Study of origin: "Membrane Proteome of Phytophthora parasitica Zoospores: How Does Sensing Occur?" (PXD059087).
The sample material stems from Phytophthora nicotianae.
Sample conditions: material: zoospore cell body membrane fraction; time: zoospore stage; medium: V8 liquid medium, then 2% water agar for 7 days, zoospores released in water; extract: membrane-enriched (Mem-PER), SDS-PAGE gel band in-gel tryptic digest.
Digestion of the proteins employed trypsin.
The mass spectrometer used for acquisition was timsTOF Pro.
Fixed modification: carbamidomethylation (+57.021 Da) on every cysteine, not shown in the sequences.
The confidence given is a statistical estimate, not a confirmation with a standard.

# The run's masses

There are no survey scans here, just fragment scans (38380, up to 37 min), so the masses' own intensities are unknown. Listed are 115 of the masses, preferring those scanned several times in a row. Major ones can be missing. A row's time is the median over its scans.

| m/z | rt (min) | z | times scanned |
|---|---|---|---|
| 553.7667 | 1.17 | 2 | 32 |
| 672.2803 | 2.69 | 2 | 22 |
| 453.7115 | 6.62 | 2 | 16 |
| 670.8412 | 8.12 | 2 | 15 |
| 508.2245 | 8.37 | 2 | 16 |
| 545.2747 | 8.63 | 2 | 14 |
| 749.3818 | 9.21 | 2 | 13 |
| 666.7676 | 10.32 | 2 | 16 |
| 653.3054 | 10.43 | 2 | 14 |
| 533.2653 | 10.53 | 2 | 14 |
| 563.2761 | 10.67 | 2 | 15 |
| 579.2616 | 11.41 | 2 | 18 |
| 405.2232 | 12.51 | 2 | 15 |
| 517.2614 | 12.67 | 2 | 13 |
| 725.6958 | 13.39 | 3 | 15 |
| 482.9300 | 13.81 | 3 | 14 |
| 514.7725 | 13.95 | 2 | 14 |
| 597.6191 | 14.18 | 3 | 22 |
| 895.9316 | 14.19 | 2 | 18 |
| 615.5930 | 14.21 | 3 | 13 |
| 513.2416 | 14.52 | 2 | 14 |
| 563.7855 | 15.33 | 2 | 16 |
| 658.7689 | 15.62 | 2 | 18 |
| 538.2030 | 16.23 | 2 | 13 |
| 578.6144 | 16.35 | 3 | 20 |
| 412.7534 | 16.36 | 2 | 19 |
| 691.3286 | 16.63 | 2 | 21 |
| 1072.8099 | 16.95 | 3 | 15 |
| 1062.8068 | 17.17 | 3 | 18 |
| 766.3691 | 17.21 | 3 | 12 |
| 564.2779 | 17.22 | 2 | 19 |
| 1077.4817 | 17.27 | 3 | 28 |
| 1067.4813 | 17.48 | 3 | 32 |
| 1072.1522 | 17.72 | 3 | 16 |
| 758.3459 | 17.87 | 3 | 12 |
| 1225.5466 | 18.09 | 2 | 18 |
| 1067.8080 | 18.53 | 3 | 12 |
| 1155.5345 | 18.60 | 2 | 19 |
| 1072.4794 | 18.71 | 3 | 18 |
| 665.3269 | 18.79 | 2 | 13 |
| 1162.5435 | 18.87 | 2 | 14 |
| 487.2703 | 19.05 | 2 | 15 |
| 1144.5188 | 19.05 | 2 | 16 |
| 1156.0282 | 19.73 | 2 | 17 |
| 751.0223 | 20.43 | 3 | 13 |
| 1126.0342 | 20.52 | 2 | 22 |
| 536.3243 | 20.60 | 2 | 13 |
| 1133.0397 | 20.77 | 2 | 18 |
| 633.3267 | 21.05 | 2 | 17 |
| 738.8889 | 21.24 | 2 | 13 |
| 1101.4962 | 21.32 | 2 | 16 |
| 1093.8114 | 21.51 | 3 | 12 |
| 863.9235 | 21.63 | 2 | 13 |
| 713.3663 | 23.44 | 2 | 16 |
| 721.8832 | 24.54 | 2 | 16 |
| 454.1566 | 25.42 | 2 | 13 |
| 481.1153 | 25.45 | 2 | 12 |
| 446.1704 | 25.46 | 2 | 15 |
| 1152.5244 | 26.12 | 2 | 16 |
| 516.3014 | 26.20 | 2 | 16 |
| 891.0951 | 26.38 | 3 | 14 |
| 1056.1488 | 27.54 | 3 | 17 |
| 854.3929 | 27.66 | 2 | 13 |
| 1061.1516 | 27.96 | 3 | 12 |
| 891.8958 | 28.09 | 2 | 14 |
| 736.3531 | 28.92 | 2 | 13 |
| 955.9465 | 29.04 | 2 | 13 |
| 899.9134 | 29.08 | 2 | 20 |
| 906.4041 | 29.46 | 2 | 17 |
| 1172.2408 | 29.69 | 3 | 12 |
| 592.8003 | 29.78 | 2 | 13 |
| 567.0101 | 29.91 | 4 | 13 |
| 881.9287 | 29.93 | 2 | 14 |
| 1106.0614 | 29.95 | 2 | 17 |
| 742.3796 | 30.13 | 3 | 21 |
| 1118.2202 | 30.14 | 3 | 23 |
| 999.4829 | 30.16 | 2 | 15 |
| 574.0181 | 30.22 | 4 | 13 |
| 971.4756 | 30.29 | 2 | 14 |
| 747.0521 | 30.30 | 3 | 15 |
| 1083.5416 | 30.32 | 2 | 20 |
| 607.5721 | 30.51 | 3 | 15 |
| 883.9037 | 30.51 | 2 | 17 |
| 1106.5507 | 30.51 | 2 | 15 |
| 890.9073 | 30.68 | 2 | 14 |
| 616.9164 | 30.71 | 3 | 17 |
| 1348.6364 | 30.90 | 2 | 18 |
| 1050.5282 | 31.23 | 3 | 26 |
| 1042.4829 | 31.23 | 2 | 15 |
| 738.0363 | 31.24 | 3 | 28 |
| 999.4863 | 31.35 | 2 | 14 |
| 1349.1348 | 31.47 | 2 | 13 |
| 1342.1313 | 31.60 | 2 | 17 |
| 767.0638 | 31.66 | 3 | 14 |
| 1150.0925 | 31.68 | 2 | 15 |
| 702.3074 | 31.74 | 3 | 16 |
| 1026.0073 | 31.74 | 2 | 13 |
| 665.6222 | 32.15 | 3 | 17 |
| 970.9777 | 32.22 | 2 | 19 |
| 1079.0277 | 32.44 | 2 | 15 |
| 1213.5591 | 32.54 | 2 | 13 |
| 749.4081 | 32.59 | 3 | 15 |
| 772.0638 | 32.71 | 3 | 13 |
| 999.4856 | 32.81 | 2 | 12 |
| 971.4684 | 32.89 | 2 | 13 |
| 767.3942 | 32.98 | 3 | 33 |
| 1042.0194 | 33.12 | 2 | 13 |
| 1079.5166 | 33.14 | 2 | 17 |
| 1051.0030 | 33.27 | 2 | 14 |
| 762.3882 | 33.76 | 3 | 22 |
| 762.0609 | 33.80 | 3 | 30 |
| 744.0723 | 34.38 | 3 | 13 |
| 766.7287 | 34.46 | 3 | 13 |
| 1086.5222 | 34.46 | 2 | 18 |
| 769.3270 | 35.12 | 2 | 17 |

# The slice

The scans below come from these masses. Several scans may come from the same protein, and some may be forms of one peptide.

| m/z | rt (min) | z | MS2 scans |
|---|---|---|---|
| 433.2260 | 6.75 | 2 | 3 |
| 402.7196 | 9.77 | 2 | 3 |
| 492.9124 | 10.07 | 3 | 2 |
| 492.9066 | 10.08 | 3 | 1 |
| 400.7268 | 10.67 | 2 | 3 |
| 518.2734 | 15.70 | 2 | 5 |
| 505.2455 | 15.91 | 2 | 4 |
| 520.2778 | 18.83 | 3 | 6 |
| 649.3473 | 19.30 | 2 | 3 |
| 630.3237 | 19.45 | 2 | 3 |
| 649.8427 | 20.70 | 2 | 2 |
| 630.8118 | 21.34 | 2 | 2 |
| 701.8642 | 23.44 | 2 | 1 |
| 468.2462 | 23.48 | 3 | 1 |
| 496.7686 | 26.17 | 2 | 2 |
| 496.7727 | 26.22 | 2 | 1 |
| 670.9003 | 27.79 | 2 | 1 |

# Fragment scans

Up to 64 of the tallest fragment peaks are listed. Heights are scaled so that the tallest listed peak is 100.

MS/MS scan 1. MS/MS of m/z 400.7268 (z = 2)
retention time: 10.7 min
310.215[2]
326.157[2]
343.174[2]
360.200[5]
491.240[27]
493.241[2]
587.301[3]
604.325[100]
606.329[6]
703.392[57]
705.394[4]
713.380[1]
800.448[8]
Best candidate: PVLMQGR, very high, 99%
From: Clathrin heavy chain (L915_08423, W2GVQ7)
Peak assignments: 360.200 (y3), 491.240 (y4), 604.325 (y5), 703.392 (y6), 310.215 (b3), 343.174 (y3-NH3), 587.301 (y5-NH3), 800.448 (prec)

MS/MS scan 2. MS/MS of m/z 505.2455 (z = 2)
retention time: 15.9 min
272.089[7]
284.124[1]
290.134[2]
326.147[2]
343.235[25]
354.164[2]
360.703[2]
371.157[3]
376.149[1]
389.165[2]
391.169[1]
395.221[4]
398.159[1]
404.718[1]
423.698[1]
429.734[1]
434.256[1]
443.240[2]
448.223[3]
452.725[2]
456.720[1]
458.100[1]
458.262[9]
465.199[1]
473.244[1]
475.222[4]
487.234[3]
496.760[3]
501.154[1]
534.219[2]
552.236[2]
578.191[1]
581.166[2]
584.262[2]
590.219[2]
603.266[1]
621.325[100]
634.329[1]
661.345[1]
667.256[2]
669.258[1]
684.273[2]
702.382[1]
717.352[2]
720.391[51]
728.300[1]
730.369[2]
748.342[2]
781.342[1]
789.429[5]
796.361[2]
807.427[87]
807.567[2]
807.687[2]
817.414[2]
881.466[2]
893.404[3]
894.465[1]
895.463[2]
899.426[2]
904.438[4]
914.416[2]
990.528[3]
Best candidate: DSSVYDPVK, very high, 99%
From: Clathrin heavy chain (L915_08423, W2GVQ7)
Peak assignments: 343.235 (y3), 458.262 (y4), 621.325 (y5), 720.391 (y6), 360.703 (y6++), 807.427 (y7), 894.465 (y8), 389.165 (b4), 552.236 (b5), 667.256 (b6), 702.382 (y6-H2O), 789.429 (y7-H2O), 272.089 (b3-H2O), 371.157 (b4-H2O), 534.219 (b5-H2O), 376.149 (int YDP), 465.199 (int SVYD), 475.222 (int VYDP)

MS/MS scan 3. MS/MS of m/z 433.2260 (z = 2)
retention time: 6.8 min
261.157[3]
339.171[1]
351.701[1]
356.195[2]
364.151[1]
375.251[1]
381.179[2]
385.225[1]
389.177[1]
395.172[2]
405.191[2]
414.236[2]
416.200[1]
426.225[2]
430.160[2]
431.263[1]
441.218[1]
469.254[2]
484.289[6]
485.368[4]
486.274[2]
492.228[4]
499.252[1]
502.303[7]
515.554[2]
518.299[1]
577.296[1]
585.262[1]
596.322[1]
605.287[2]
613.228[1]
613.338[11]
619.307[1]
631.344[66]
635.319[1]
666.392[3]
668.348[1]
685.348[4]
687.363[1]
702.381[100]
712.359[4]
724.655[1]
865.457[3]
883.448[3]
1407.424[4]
Best candidate: YAEQLGGK, very high, 98%
From: Clathrin heavy chain (L915_08423, W2GVQ7)
Peak assignments: 261.157 (y3), 502.303 (y5), 631.344 (y6), 702.381 (y7), 364.151 (b3), 613.338 (y6-H2O), 685.348 (y7-NH3), 356.195 (int QLGG)

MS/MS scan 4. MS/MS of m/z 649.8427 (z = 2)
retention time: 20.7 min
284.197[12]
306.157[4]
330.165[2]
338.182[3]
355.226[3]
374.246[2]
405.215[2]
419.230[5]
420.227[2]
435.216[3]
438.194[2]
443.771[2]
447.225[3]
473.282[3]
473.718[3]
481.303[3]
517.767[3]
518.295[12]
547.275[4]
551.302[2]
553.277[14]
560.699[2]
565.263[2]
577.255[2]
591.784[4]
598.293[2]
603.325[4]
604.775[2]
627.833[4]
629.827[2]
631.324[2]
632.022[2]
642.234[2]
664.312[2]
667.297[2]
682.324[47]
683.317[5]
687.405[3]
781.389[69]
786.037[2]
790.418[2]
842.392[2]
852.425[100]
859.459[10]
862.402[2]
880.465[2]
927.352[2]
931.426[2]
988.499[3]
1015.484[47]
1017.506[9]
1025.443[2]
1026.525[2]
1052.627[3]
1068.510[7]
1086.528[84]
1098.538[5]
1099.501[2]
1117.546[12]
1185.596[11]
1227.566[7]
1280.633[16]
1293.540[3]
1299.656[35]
Best candidate: IVAYAVQ(deam)TNYR, very high, 99%
From: Clathrin heavy chain (L915_08423, W2GVQ7)
Peak assignments: 338.182 (y2), 553.277 (y4), 682.324 (y5), 781.389 (y6), 852.425 (y7), 1015.484 (y8), 1086.528 (y9), 1185.596 (y10), 284.197 (b3), 518.295 (b5), 664.312 (y5-H2O), 1068.510 (y9-H2O), 330.165 (int VQ(deam)T), 405.215 (int VAYA)

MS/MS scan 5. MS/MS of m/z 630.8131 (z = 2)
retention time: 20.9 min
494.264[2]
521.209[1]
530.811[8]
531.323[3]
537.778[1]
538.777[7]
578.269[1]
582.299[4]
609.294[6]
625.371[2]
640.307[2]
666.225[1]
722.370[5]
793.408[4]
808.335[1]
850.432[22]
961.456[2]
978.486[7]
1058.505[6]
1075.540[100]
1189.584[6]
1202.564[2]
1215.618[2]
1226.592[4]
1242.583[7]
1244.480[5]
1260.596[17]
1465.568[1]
Best candidate: ANPQGALDFAQ(deam)K, high, 95%
From: Clathrin heavy chain (L915_08423, W2GVQ7)
Peak assignments: 494.264 (y4), 609.294 (y5), 722.370 (y6), 793.408 (y7), 850.432 (y8), 978.486 (y9), 1075.540 (y10), 1189.584 (y11), 961.456 (y9-NH3), 1058.505 (y10-NH3)

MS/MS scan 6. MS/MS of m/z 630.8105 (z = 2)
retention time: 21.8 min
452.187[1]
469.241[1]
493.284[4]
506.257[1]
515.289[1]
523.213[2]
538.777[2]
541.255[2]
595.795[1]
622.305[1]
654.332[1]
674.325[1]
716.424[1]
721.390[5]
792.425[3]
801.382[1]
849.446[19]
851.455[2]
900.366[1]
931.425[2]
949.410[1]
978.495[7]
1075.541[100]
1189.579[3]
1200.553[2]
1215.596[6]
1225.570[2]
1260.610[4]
Same precursor as scan 5. A modification may sit on another residue here, which would move the fragments between the two sites. The peaks in common include that scan's y9, y10 and y11.
Best candidate: ANPQ(deam)GALDFAQK, very high, 99%
From: Clathrin heavy chain (L915_08423, W2GVQ7)
Peak assignments: 493.284 (y4), 721.390 (y6), 792.425 (y7), 849.446 (y8), 978.495 (y9), 1075.541 (y10), 1189.579 (y11), 523.213 (b6-NH3), 622.305 (prec-NH3++)

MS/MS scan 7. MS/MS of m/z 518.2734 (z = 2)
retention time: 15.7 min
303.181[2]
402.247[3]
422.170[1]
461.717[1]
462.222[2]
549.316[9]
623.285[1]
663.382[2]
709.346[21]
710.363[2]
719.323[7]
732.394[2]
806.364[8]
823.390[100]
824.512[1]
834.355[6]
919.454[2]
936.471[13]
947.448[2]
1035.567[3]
Best candidate: VINCFVQR, very high, 99%
From: Clathrin heavy chain (L915_08423, W2GVQ7)
Peak assignments: 303.181 (y2), 402.247 (y3), 549.316 (y4), 709.346 (y5), 823.390 (y6), 936.471 (y7), 806.364 (y6-NH3), 919.454 (y7-NH3)

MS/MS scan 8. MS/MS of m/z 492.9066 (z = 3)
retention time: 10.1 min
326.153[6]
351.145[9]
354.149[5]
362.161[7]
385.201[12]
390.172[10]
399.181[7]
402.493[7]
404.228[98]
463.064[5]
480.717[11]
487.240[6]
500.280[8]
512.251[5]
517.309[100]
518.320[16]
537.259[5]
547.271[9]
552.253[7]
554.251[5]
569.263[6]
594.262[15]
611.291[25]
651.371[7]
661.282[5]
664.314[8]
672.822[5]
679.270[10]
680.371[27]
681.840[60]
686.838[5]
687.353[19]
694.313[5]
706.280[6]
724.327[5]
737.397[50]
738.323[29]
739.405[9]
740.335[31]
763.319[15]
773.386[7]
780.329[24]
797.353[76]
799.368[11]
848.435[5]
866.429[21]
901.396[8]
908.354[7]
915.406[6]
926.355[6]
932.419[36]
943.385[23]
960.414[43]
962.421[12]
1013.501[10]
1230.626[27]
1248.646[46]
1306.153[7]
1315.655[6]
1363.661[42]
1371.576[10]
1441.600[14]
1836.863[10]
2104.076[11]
Best candidate: NNRPEEGYLQTR, high, 90%
From: Clathrin heavy chain (L915_08423, W2GVQ7)
Peak assignments: 404.228 (y3), 517.309 (y4), 680.371 (y5), 737.397 (y6), 866.429 (y7), 1248.646 (y10), 681.840 (y11++), 385.201 (b3), 611.291 (b5), 740.335 (b6), 797.353 (b7), 399.181 (b7++), 960.414 (b8), 480.717 (b8++), 537.259 (b9++), 500.280 (y4-NH3), 848.435 (y7-H2O), 1230.626 (y10-H2O), 594.262 (b5-NH3), 362.161 (b6-NH3++), 780.329 (b7-NH3), 390.172 (b7-H2O++), 943.385 (b8-NH3), 932.419 (a8), 487.240 (prec-NH3+++), 512.251 (int RPEE)

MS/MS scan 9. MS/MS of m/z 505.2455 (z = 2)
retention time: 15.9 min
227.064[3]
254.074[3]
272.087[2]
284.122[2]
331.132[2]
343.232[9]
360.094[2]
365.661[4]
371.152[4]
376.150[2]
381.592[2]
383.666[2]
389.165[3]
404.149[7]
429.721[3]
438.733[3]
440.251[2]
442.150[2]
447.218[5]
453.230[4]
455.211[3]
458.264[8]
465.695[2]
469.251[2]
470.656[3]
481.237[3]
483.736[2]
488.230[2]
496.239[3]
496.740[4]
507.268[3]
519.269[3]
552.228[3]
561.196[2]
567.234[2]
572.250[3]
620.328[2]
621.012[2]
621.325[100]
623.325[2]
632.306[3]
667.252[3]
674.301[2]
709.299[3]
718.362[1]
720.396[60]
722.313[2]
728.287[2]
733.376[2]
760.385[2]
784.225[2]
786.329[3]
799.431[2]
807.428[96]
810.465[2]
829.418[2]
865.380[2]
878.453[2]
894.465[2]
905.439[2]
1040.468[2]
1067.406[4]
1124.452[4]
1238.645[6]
The same precursor as scan 2 and at about the same time. The peaks in common include that scan's b5, b6, y3, y4, y5, y6, y7 and y8.
Best candidate: DSSVYDPVK, very high, 99%
From: Clathrin heavy chain (L915_08423, W2GVQ7)
Peak assignments: 343.232 (y3), 458.264 (y4), 621.325 (y5), 720.396 (y6), 807.428 (y7), 894.465 (y8), 389.165 (b4), 552.228 (b5), 667.252 (b6), 440.251 (y4-H2O), 438.733 (y8-H2O++), 272.087 (b3-H2O), 371.152 (b4-H2O), 496.239 (prec-H2O++), 496.740 (prec-NH3++), 376.150 (int YDP)

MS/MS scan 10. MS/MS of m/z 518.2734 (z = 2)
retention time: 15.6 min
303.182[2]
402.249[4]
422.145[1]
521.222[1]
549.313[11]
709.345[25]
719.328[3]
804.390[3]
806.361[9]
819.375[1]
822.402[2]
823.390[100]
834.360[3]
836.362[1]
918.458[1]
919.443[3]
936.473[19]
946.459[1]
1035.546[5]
Same precursor as scan 7 and at about the same time. Shared peaks include that scan's y2, y3, y4, y5, y6 and y7.
Best candidate: VINCFVQR, very high, 99%
From: Clathrin heavy chain (L915_08423, W2GVQ7)
Peak assignments: 303.182 (y2), 402.249 (y3), 549.313 (y4), 709.345 (y5), 823.390 (y6), 936.473 (y7), 806.361 (y6-NH3), 919.443 (y7-NH3), 1035.546 (prec), 521.222 (int NCFV)

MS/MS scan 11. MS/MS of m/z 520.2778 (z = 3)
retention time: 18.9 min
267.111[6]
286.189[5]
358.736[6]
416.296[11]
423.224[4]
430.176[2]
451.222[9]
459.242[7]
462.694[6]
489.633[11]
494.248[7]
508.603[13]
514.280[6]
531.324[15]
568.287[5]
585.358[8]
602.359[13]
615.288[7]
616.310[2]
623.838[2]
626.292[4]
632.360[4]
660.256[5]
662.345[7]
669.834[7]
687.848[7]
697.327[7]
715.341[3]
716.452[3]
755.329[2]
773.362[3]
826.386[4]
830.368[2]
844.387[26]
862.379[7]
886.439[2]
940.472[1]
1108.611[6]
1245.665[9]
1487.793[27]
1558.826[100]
Best candidate: ALEHYTELADLKR, very high, 99%
From: Clathrin heavy chain (L915_08423, W2GVQ7)
Peak assignments: 416.296 (y3), 531.324 (y4), 602.359 (y5), 1108.611 (y9), 1245.665 (y10), 687.848 (y11++), 1487.793 (y12), 451.222 (b4), 715.341 (b6), 844.387 (b7), 286.189 (y2-NH3), 697.327 (b6-H2O), 826.386 (b7-H2O), 514.280 (prec-H2O+++), 1558.826 (prec)

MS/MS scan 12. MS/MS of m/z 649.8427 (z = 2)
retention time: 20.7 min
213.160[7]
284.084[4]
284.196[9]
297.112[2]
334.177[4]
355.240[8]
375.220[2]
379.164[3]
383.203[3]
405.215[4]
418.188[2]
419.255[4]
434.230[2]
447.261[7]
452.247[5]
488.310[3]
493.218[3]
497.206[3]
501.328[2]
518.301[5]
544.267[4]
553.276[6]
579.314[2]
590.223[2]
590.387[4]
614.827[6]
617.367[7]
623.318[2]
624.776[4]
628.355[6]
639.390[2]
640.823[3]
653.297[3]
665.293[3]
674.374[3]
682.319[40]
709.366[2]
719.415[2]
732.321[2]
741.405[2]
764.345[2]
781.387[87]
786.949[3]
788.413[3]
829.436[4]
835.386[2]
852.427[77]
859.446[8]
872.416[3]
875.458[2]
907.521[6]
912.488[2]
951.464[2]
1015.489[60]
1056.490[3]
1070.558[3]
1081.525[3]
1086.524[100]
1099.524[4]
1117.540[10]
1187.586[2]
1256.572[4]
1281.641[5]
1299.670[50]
The same precursor as scan 4 and at about the same time. Recurring here: that scan's b3, b5, y4, y5, y6, y7, y8 and y9.
Best candidate: IVAYAVQ(deam)TNYR, very high, 98%
From: Clathrin heavy chain (L915_08423, W2GVQ7)
Peak assignments: 553.276 (y4), 682.319 (y5), 781.387 (y6), 852.427 (y7), 1015.489 (y8), 1086.524 (y9), 213.160 (b2), 284.196 (b3), 447.261 (b4), 518.301 (b5), 617.367 (b6), 665.293 (y5-NH3), 334.177 (int VAY), 379.164 (int TNY), 405.215 (int VAYA)

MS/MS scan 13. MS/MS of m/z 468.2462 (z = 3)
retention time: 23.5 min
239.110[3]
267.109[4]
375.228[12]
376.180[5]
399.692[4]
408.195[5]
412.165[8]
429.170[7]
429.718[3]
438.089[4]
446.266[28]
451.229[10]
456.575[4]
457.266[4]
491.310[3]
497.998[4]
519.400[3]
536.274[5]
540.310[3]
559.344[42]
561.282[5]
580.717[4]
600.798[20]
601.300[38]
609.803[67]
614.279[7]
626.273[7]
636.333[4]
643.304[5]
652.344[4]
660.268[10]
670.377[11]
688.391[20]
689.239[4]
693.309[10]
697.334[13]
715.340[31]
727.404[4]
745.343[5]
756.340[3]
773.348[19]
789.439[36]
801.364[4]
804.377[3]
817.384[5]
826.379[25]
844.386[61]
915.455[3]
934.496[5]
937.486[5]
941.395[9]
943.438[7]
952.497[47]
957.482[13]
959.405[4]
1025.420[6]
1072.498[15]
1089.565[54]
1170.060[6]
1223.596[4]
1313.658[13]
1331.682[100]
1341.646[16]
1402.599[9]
Relative to scan 11, this peptide measures about 156.09 Da lighter. Recurring here: that scan's b4, b6 and b7. Shifted by that mass, divided by the ion's charge: scan 11's y4 to 375.228 (y3 here), y5 to 446.266 (y4 here), y9 to 952.497 (y8 here), y10 to 1089.565 (y9 here), y11++ to 609.803 (y10++ here).
Best candidate: ALEHYTELADLK, very high, 99%
From: Clathrin heavy chain (L915_08423, W2GVQ7)
Peak assignments: 375.228 (y3), 446.266 (y4), 559.344 (y5), 688.391 (y6), 789.439 (y7), 952.497 (y8), 1089.565 (y9), 609.803 (y10++), 1331.682 (y11), 451.229 (b4), 715.340 (b6), 844.386 (b7), 957.482 (b8), 670.377 (y6-H2O), 934.496 (y8-H2O), 536.274 (y9-H2O++), 600.798 (y10-H2O++), 601.300 (y10-NH3++), 1313.658 (y11-H2O), 697.334 (b6-H2O), 826.379 (b7-H2O), 267.109 (int EH)

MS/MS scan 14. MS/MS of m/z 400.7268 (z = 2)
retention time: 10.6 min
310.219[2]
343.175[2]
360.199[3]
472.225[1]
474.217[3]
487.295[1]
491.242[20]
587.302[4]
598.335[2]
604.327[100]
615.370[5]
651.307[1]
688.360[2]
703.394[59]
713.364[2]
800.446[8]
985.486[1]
Same precursor as scan 1 and at about the same time. Shared peaks include scan 1's y3, y4, y5 and y6.
Best candidate: PVLMQGR, very high, 99%
From: Clathrin heavy chain (L915_08423, W2GVQ7)
Peak assignments: 360.199 (y3), 491.242 (y4), 604.327 (y5), 703.394 (y6), 343.175 (y3-NH3), 474.217 (y4-NH3), 587.302 (y5-NH3), 800.446 (prec)

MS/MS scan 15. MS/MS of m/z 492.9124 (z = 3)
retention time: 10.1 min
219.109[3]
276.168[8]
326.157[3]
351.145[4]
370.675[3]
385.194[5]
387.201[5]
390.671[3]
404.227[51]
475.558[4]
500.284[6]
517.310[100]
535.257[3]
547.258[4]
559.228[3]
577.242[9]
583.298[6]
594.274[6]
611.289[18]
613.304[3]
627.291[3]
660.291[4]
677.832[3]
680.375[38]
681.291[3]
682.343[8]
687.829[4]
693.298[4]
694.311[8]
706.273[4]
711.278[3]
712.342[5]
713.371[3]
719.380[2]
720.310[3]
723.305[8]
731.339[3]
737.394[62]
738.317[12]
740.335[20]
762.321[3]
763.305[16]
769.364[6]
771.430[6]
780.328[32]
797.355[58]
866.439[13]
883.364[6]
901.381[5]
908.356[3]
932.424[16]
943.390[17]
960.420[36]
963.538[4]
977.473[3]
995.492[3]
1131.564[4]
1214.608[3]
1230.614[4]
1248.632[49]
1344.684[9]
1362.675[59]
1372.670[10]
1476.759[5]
Same precursor as scan 8 and at about the same time. The peaks in common include scan 8's b7, b8, y3, y4, y5, y6, y7 and y10.
Best candidate: NNRPEEGYLQTR, very high, 99%
From: Clathrin heavy chain (L915_08423, W2GVQ7)
Peak assignments: 276.168 (y2), 404.227 (y3), 517.310 (y4), 680.375 (y5), 737.394 (y6), 866.439 (y7), 995.492 (y8), 1248.632 (y10), 1362.675 (y11), 385.194 (b3), 611.289 (b5), 740.335 (b6), 370.675 (b6++), 797.355 (b7), 960.420 (b8), 387.201 (y3-NH3), 500.284 (y4-NH3), 719.380 (y6-H2O), 977.473 (y8-H2O), 1230.614 (y10-H2O), 1344.684 (y11-H2O), 594.274 (b5-NH3), 723.305 (b6-NH3), 780.328 (b7-NH3), 390.671 (b7-NH3++), 943.390 (b8-NH3), 583.298 (a5), 712.342 (a6), 769.364 (a7), 932.424 (a8)

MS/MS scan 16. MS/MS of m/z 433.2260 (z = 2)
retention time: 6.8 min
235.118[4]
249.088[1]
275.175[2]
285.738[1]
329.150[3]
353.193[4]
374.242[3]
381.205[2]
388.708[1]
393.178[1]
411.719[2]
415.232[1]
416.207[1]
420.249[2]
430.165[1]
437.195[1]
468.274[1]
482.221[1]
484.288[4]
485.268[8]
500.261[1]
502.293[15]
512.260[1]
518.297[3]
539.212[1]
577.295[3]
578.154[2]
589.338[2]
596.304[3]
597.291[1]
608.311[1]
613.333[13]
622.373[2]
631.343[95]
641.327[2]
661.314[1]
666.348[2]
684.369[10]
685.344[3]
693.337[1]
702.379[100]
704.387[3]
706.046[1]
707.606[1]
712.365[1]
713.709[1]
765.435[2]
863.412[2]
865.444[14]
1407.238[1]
Same precursor as scan 3 and at about the same time. Recurring here: that scan's y5, y6 and y7.
Best candidate: YAEQLGGK, very high, 99%
From: Clathrin heavy chain (L915_08423, W2GVQ7)
Peak assignments: 374.242 (y4), 502.293 (y5), 631.343 (y6), 702.379 (y7), 485.268 (y5-NH3), 613.333 (y6-H2O), 684.369 (y7-H2O), 685.344 (y7-NH3), 865.444 (prec)

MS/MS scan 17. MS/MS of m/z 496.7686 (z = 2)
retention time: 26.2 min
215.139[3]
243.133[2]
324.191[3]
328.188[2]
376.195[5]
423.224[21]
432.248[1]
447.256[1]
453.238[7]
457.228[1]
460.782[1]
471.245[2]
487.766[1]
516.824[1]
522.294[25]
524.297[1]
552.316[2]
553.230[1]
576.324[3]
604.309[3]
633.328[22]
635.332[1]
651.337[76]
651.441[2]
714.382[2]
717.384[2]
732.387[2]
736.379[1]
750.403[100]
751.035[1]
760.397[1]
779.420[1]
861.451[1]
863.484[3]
Best candidate: ELVEVFEK, very high, 99%
From: Clathrin heavy chain (L915_08423, W2GVQ7)
Peak assignments: 423.224 (y3), 522.294 (y4), 651.337 (y5), 750.403 (y6), 863.484 (y7), 432.248 (y7++), 243.133 (b2), 471.245 (b4), 717.384 (b6), 633.328 (y5-H2O), 732.387 (y6-H2O), 324.191 (b3-H2O), 453.238 (b4-H2O), 215.139 (a2), 487.766 (prec-H2O++), 328.188 (int VEV)

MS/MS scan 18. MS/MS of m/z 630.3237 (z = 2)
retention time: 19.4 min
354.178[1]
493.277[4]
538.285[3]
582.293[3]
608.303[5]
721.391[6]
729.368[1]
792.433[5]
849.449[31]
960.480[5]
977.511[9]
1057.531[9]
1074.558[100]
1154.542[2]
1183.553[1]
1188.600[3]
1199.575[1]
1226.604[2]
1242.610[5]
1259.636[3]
Relative to scan 6, the neutral mass is about 0.97 Da lighter. Shared peaks include that scan's y4, y6, y7 and y8. Moved by the same mass: that scan's y9 to 977.511, y10 to 1074.558, y11 to 1188.600.
Best candidate: ANPQGALDFAQK, very high, 99%
From: Clathrin heavy chain (L915_08423, W2GVQ7)
Peak assignments: 493.277 (y4), 608.303 (y5), 721.391 (y6), 792.433 (y7), 849.449 (y8), 977.511 (y9), 1074.558 (y10), 1188.600 (y11), 960.480 (y9-NH3), 1057.531 (y10-NH3), 1259.636 (prec), 354.178 (int PQGA), 582.293 (int PQGALD)

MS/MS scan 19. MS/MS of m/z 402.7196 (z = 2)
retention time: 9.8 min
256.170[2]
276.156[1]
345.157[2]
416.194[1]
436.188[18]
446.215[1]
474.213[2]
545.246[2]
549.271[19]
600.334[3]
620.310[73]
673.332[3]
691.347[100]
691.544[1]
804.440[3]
Best candidate: IAALCEK, very high, 99%
From: Clathrin heavy chain (L915_08423, W2GVQ7)
Peak assignments: 276.156 (y2), 436.188 (y3), 549.271 (y4), 620.310 (y5), 691.347 (y6), 256.170 (b3), 673.332 (y6-H2O)

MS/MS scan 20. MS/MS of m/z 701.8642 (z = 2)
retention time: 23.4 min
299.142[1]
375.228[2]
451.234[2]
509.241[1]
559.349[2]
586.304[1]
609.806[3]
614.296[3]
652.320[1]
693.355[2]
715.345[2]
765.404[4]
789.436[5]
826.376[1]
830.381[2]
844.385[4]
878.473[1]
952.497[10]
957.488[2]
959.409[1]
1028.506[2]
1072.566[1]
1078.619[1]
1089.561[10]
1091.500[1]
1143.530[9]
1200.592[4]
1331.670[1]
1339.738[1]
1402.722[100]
Same neutral mass as scan 13, in a different charge state and at about the same time. Shared peaks include scan 13's b7, y3, y5, y7, y8, y9, y10++ and y11.
Best candidate: ALEHYTELADLK, very high, 99%
From: Clathrin heavy chain (L915_08423, W2GVQ7)
Peak assignments: 375.228 (y3), 559.349 (y5), 789.436 (y7), 952.497 (y8), 1089.561 (y9), 609.806 (y10++), 1331.670 (y11), 451.234 (b4), 614.296 (b5), 715.345 (b6), 844.385 (b7), 1028.506 (b9), 1143.530 (b10), 1200.592 (y10-H2O), 826.376 (b7-H2O), 586.304 (a5), 693.355 (prec-NH3++), 1402.722 (prec)

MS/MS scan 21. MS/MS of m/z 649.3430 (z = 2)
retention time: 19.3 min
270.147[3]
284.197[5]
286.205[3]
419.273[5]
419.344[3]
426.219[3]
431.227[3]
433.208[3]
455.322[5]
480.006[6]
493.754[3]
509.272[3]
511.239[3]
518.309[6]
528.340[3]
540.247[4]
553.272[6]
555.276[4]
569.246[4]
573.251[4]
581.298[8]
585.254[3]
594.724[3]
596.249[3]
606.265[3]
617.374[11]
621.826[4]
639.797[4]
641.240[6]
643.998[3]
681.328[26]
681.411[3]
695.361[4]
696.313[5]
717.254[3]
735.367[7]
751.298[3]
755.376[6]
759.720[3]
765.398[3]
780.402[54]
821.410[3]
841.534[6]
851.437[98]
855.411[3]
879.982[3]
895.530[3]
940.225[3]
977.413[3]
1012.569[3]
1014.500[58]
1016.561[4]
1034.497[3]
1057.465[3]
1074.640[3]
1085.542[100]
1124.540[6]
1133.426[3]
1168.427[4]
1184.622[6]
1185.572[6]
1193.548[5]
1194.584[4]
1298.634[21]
Against scan 4, the neutral mass is about 1.00 Da lighter. Shared peaks include scan 4's b3 and y4. Moved by the same mass: that scan's y5 to 681.328, y6 to 780.402, y7 to 851.437, y8 to 1014.500, y9 to 1085.542.
Best candidate: IVAYAVQTNYR, very high, 99%
From: Clathrin heavy chain (L915_08423, W2GVQ7)
Peak assignments: 553.272 (y4), 681.328 (y5), 780.402 (y6), 851.437 (y7), 426.219 (y7++), 1014.500 (y8), 1085.542 (y9), 1184.622 (y10), 284.197 (b3), 617.374 (b6)

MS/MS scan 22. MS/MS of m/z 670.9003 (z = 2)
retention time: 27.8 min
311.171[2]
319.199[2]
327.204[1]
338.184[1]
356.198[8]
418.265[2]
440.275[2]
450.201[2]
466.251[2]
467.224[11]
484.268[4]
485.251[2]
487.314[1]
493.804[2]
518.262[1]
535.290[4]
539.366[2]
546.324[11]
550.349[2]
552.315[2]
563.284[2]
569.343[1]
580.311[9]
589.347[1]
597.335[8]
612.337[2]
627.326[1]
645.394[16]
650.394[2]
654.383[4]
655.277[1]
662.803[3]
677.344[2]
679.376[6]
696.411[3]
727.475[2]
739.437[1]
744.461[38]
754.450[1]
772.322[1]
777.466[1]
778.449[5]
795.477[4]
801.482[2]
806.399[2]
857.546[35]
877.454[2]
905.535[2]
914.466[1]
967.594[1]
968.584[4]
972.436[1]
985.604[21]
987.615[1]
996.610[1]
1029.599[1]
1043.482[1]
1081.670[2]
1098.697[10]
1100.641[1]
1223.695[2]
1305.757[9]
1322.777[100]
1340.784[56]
Best candidate: QNLQIVVQVATK, very high, 99%
From: Clathrin heavy chain (L915_08423, W2GVQ7)
Peak assignments: 319.199 (y3), 418.265 (y4), 546.324 (y5), 645.394 (y6), 744.461 (y7), 857.546 (y8), 985.604 (y9), 1098.697 (y10), 356.198 (b3), 597.335 (b5), 696.411 (b6), 795.477 (b7), 967.594 (y9-H2O), 968.584 (y9-NH3), 1081.670 (y10-NH3), 338.184 (b3-H2O), 467.224 (b4-NH3), 580.311 (b5-NH3), 679.376 (b6-NH3), 777.466 (b7-H2O), 778.449 (b7-NH3), 905.535 (b8-H2O), 569.343 (a5), 1340.784 (prec), 327.204 (int VVQ)

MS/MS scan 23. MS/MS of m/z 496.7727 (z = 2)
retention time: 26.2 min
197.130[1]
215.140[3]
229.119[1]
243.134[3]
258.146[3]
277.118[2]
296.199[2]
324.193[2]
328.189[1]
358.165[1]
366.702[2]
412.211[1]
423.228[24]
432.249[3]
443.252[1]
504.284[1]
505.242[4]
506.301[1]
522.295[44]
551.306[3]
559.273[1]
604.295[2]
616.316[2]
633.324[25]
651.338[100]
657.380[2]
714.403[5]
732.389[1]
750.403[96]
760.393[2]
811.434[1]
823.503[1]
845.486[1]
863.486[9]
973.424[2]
The same precursor as scan 17 and at about the same time. Shared peaks include scan 17's b2, y3, y4, y5, y6, y7 and y7++.
Best candidate: ELVEVFEK, very high, 99%
From: Clathrin heavy chain (L915_08423, W2GVQ7)
Peak assignments: 423.228 (y3), 522.295 (y4), 651.338 (y5), 750.403 (y6), 863.486 (y7), 432.249 (y7++), 243.134 (b2), 258.146 (y2-H2O), 504.284 (y4-H2O), 633.324 (y5-H2O), 732.389 (y6-H2O), 366.702 (y6-H2O++), 845.486 (y7-H2O), 324.193 (b3-H2O), 215.140 (a2), 229.119 (int VE), 277.118 (int FE), 328.189 (int VEV)

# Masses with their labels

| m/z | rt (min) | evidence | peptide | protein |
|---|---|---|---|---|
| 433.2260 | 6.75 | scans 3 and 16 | YAEQLGGK | Clathrin heavy chain (W2GVQ7) |
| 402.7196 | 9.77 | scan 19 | IAALCEK | Clathrin heavy chain (W2GVQ7) |
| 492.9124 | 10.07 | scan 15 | NNRPEEGYLQTR | Clathrin heavy chain (W2GVQ7) |
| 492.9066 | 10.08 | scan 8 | NNRPEEGYLQTR | Clathrin heavy chain (W2GVQ7) |
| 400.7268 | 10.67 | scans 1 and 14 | PVLMQGR | Clathrin heavy chain (W2GVQ7) |
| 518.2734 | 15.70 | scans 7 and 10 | VINCFVQR | Clathrin heavy chain (W2GVQ7) |
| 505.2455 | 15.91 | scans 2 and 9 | DSSVYDPVK | Clathrin heavy chain (W2GVQ7) |
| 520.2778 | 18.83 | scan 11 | ALEHYTELADLKR | Clathrin heavy chain (W2GVQ7) |
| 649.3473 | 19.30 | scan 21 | IVAYAVQTNYR | Clathrin heavy chain (W2GVQ7) |
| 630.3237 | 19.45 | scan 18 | ANPQGALDFAQK | Clathrin heavy chain (W2GVQ7) |
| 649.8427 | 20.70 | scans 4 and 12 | IVAYAVQ(deam)TNYR | Clathrin heavy chain (W2GVQ7) |
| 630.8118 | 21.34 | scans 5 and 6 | ANPQ(deam)GALDFAQK | Clathrin heavy chain (W2GVQ7) |
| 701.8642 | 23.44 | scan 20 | ALEHYTELADLK | Clathrin heavy chain (W2GVQ7) |
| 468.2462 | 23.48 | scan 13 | ALEHYTELADLK | Clathrin heavy chain (W2GVQ7) |
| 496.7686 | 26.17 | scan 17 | ELVEVFEK | Clathrin heavy chain (W2GVQ7) |
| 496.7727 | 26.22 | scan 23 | ELVEVFEK | Clathrin heavy chain (W2GVQ7) |
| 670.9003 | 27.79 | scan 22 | QNLQIVVQVATK | Clathrin heavy chain (W2GVQ7) |

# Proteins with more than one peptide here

- Scans 1, 2, 3, 4, 5, 6, 7, 8, 9, 10, 11, 12, 13, 14, 15, 16, 17, 18, 19, 20, 21, 22 and 23: 12 peptides of Clathrin heavy chain (L915_08423, W2GVQ7). These scans cover residues 443-449, 493-500, 506-516, 529-540, 578-589, 620-626, 633-645, 684-711 and 757-765 of its 1719 residues.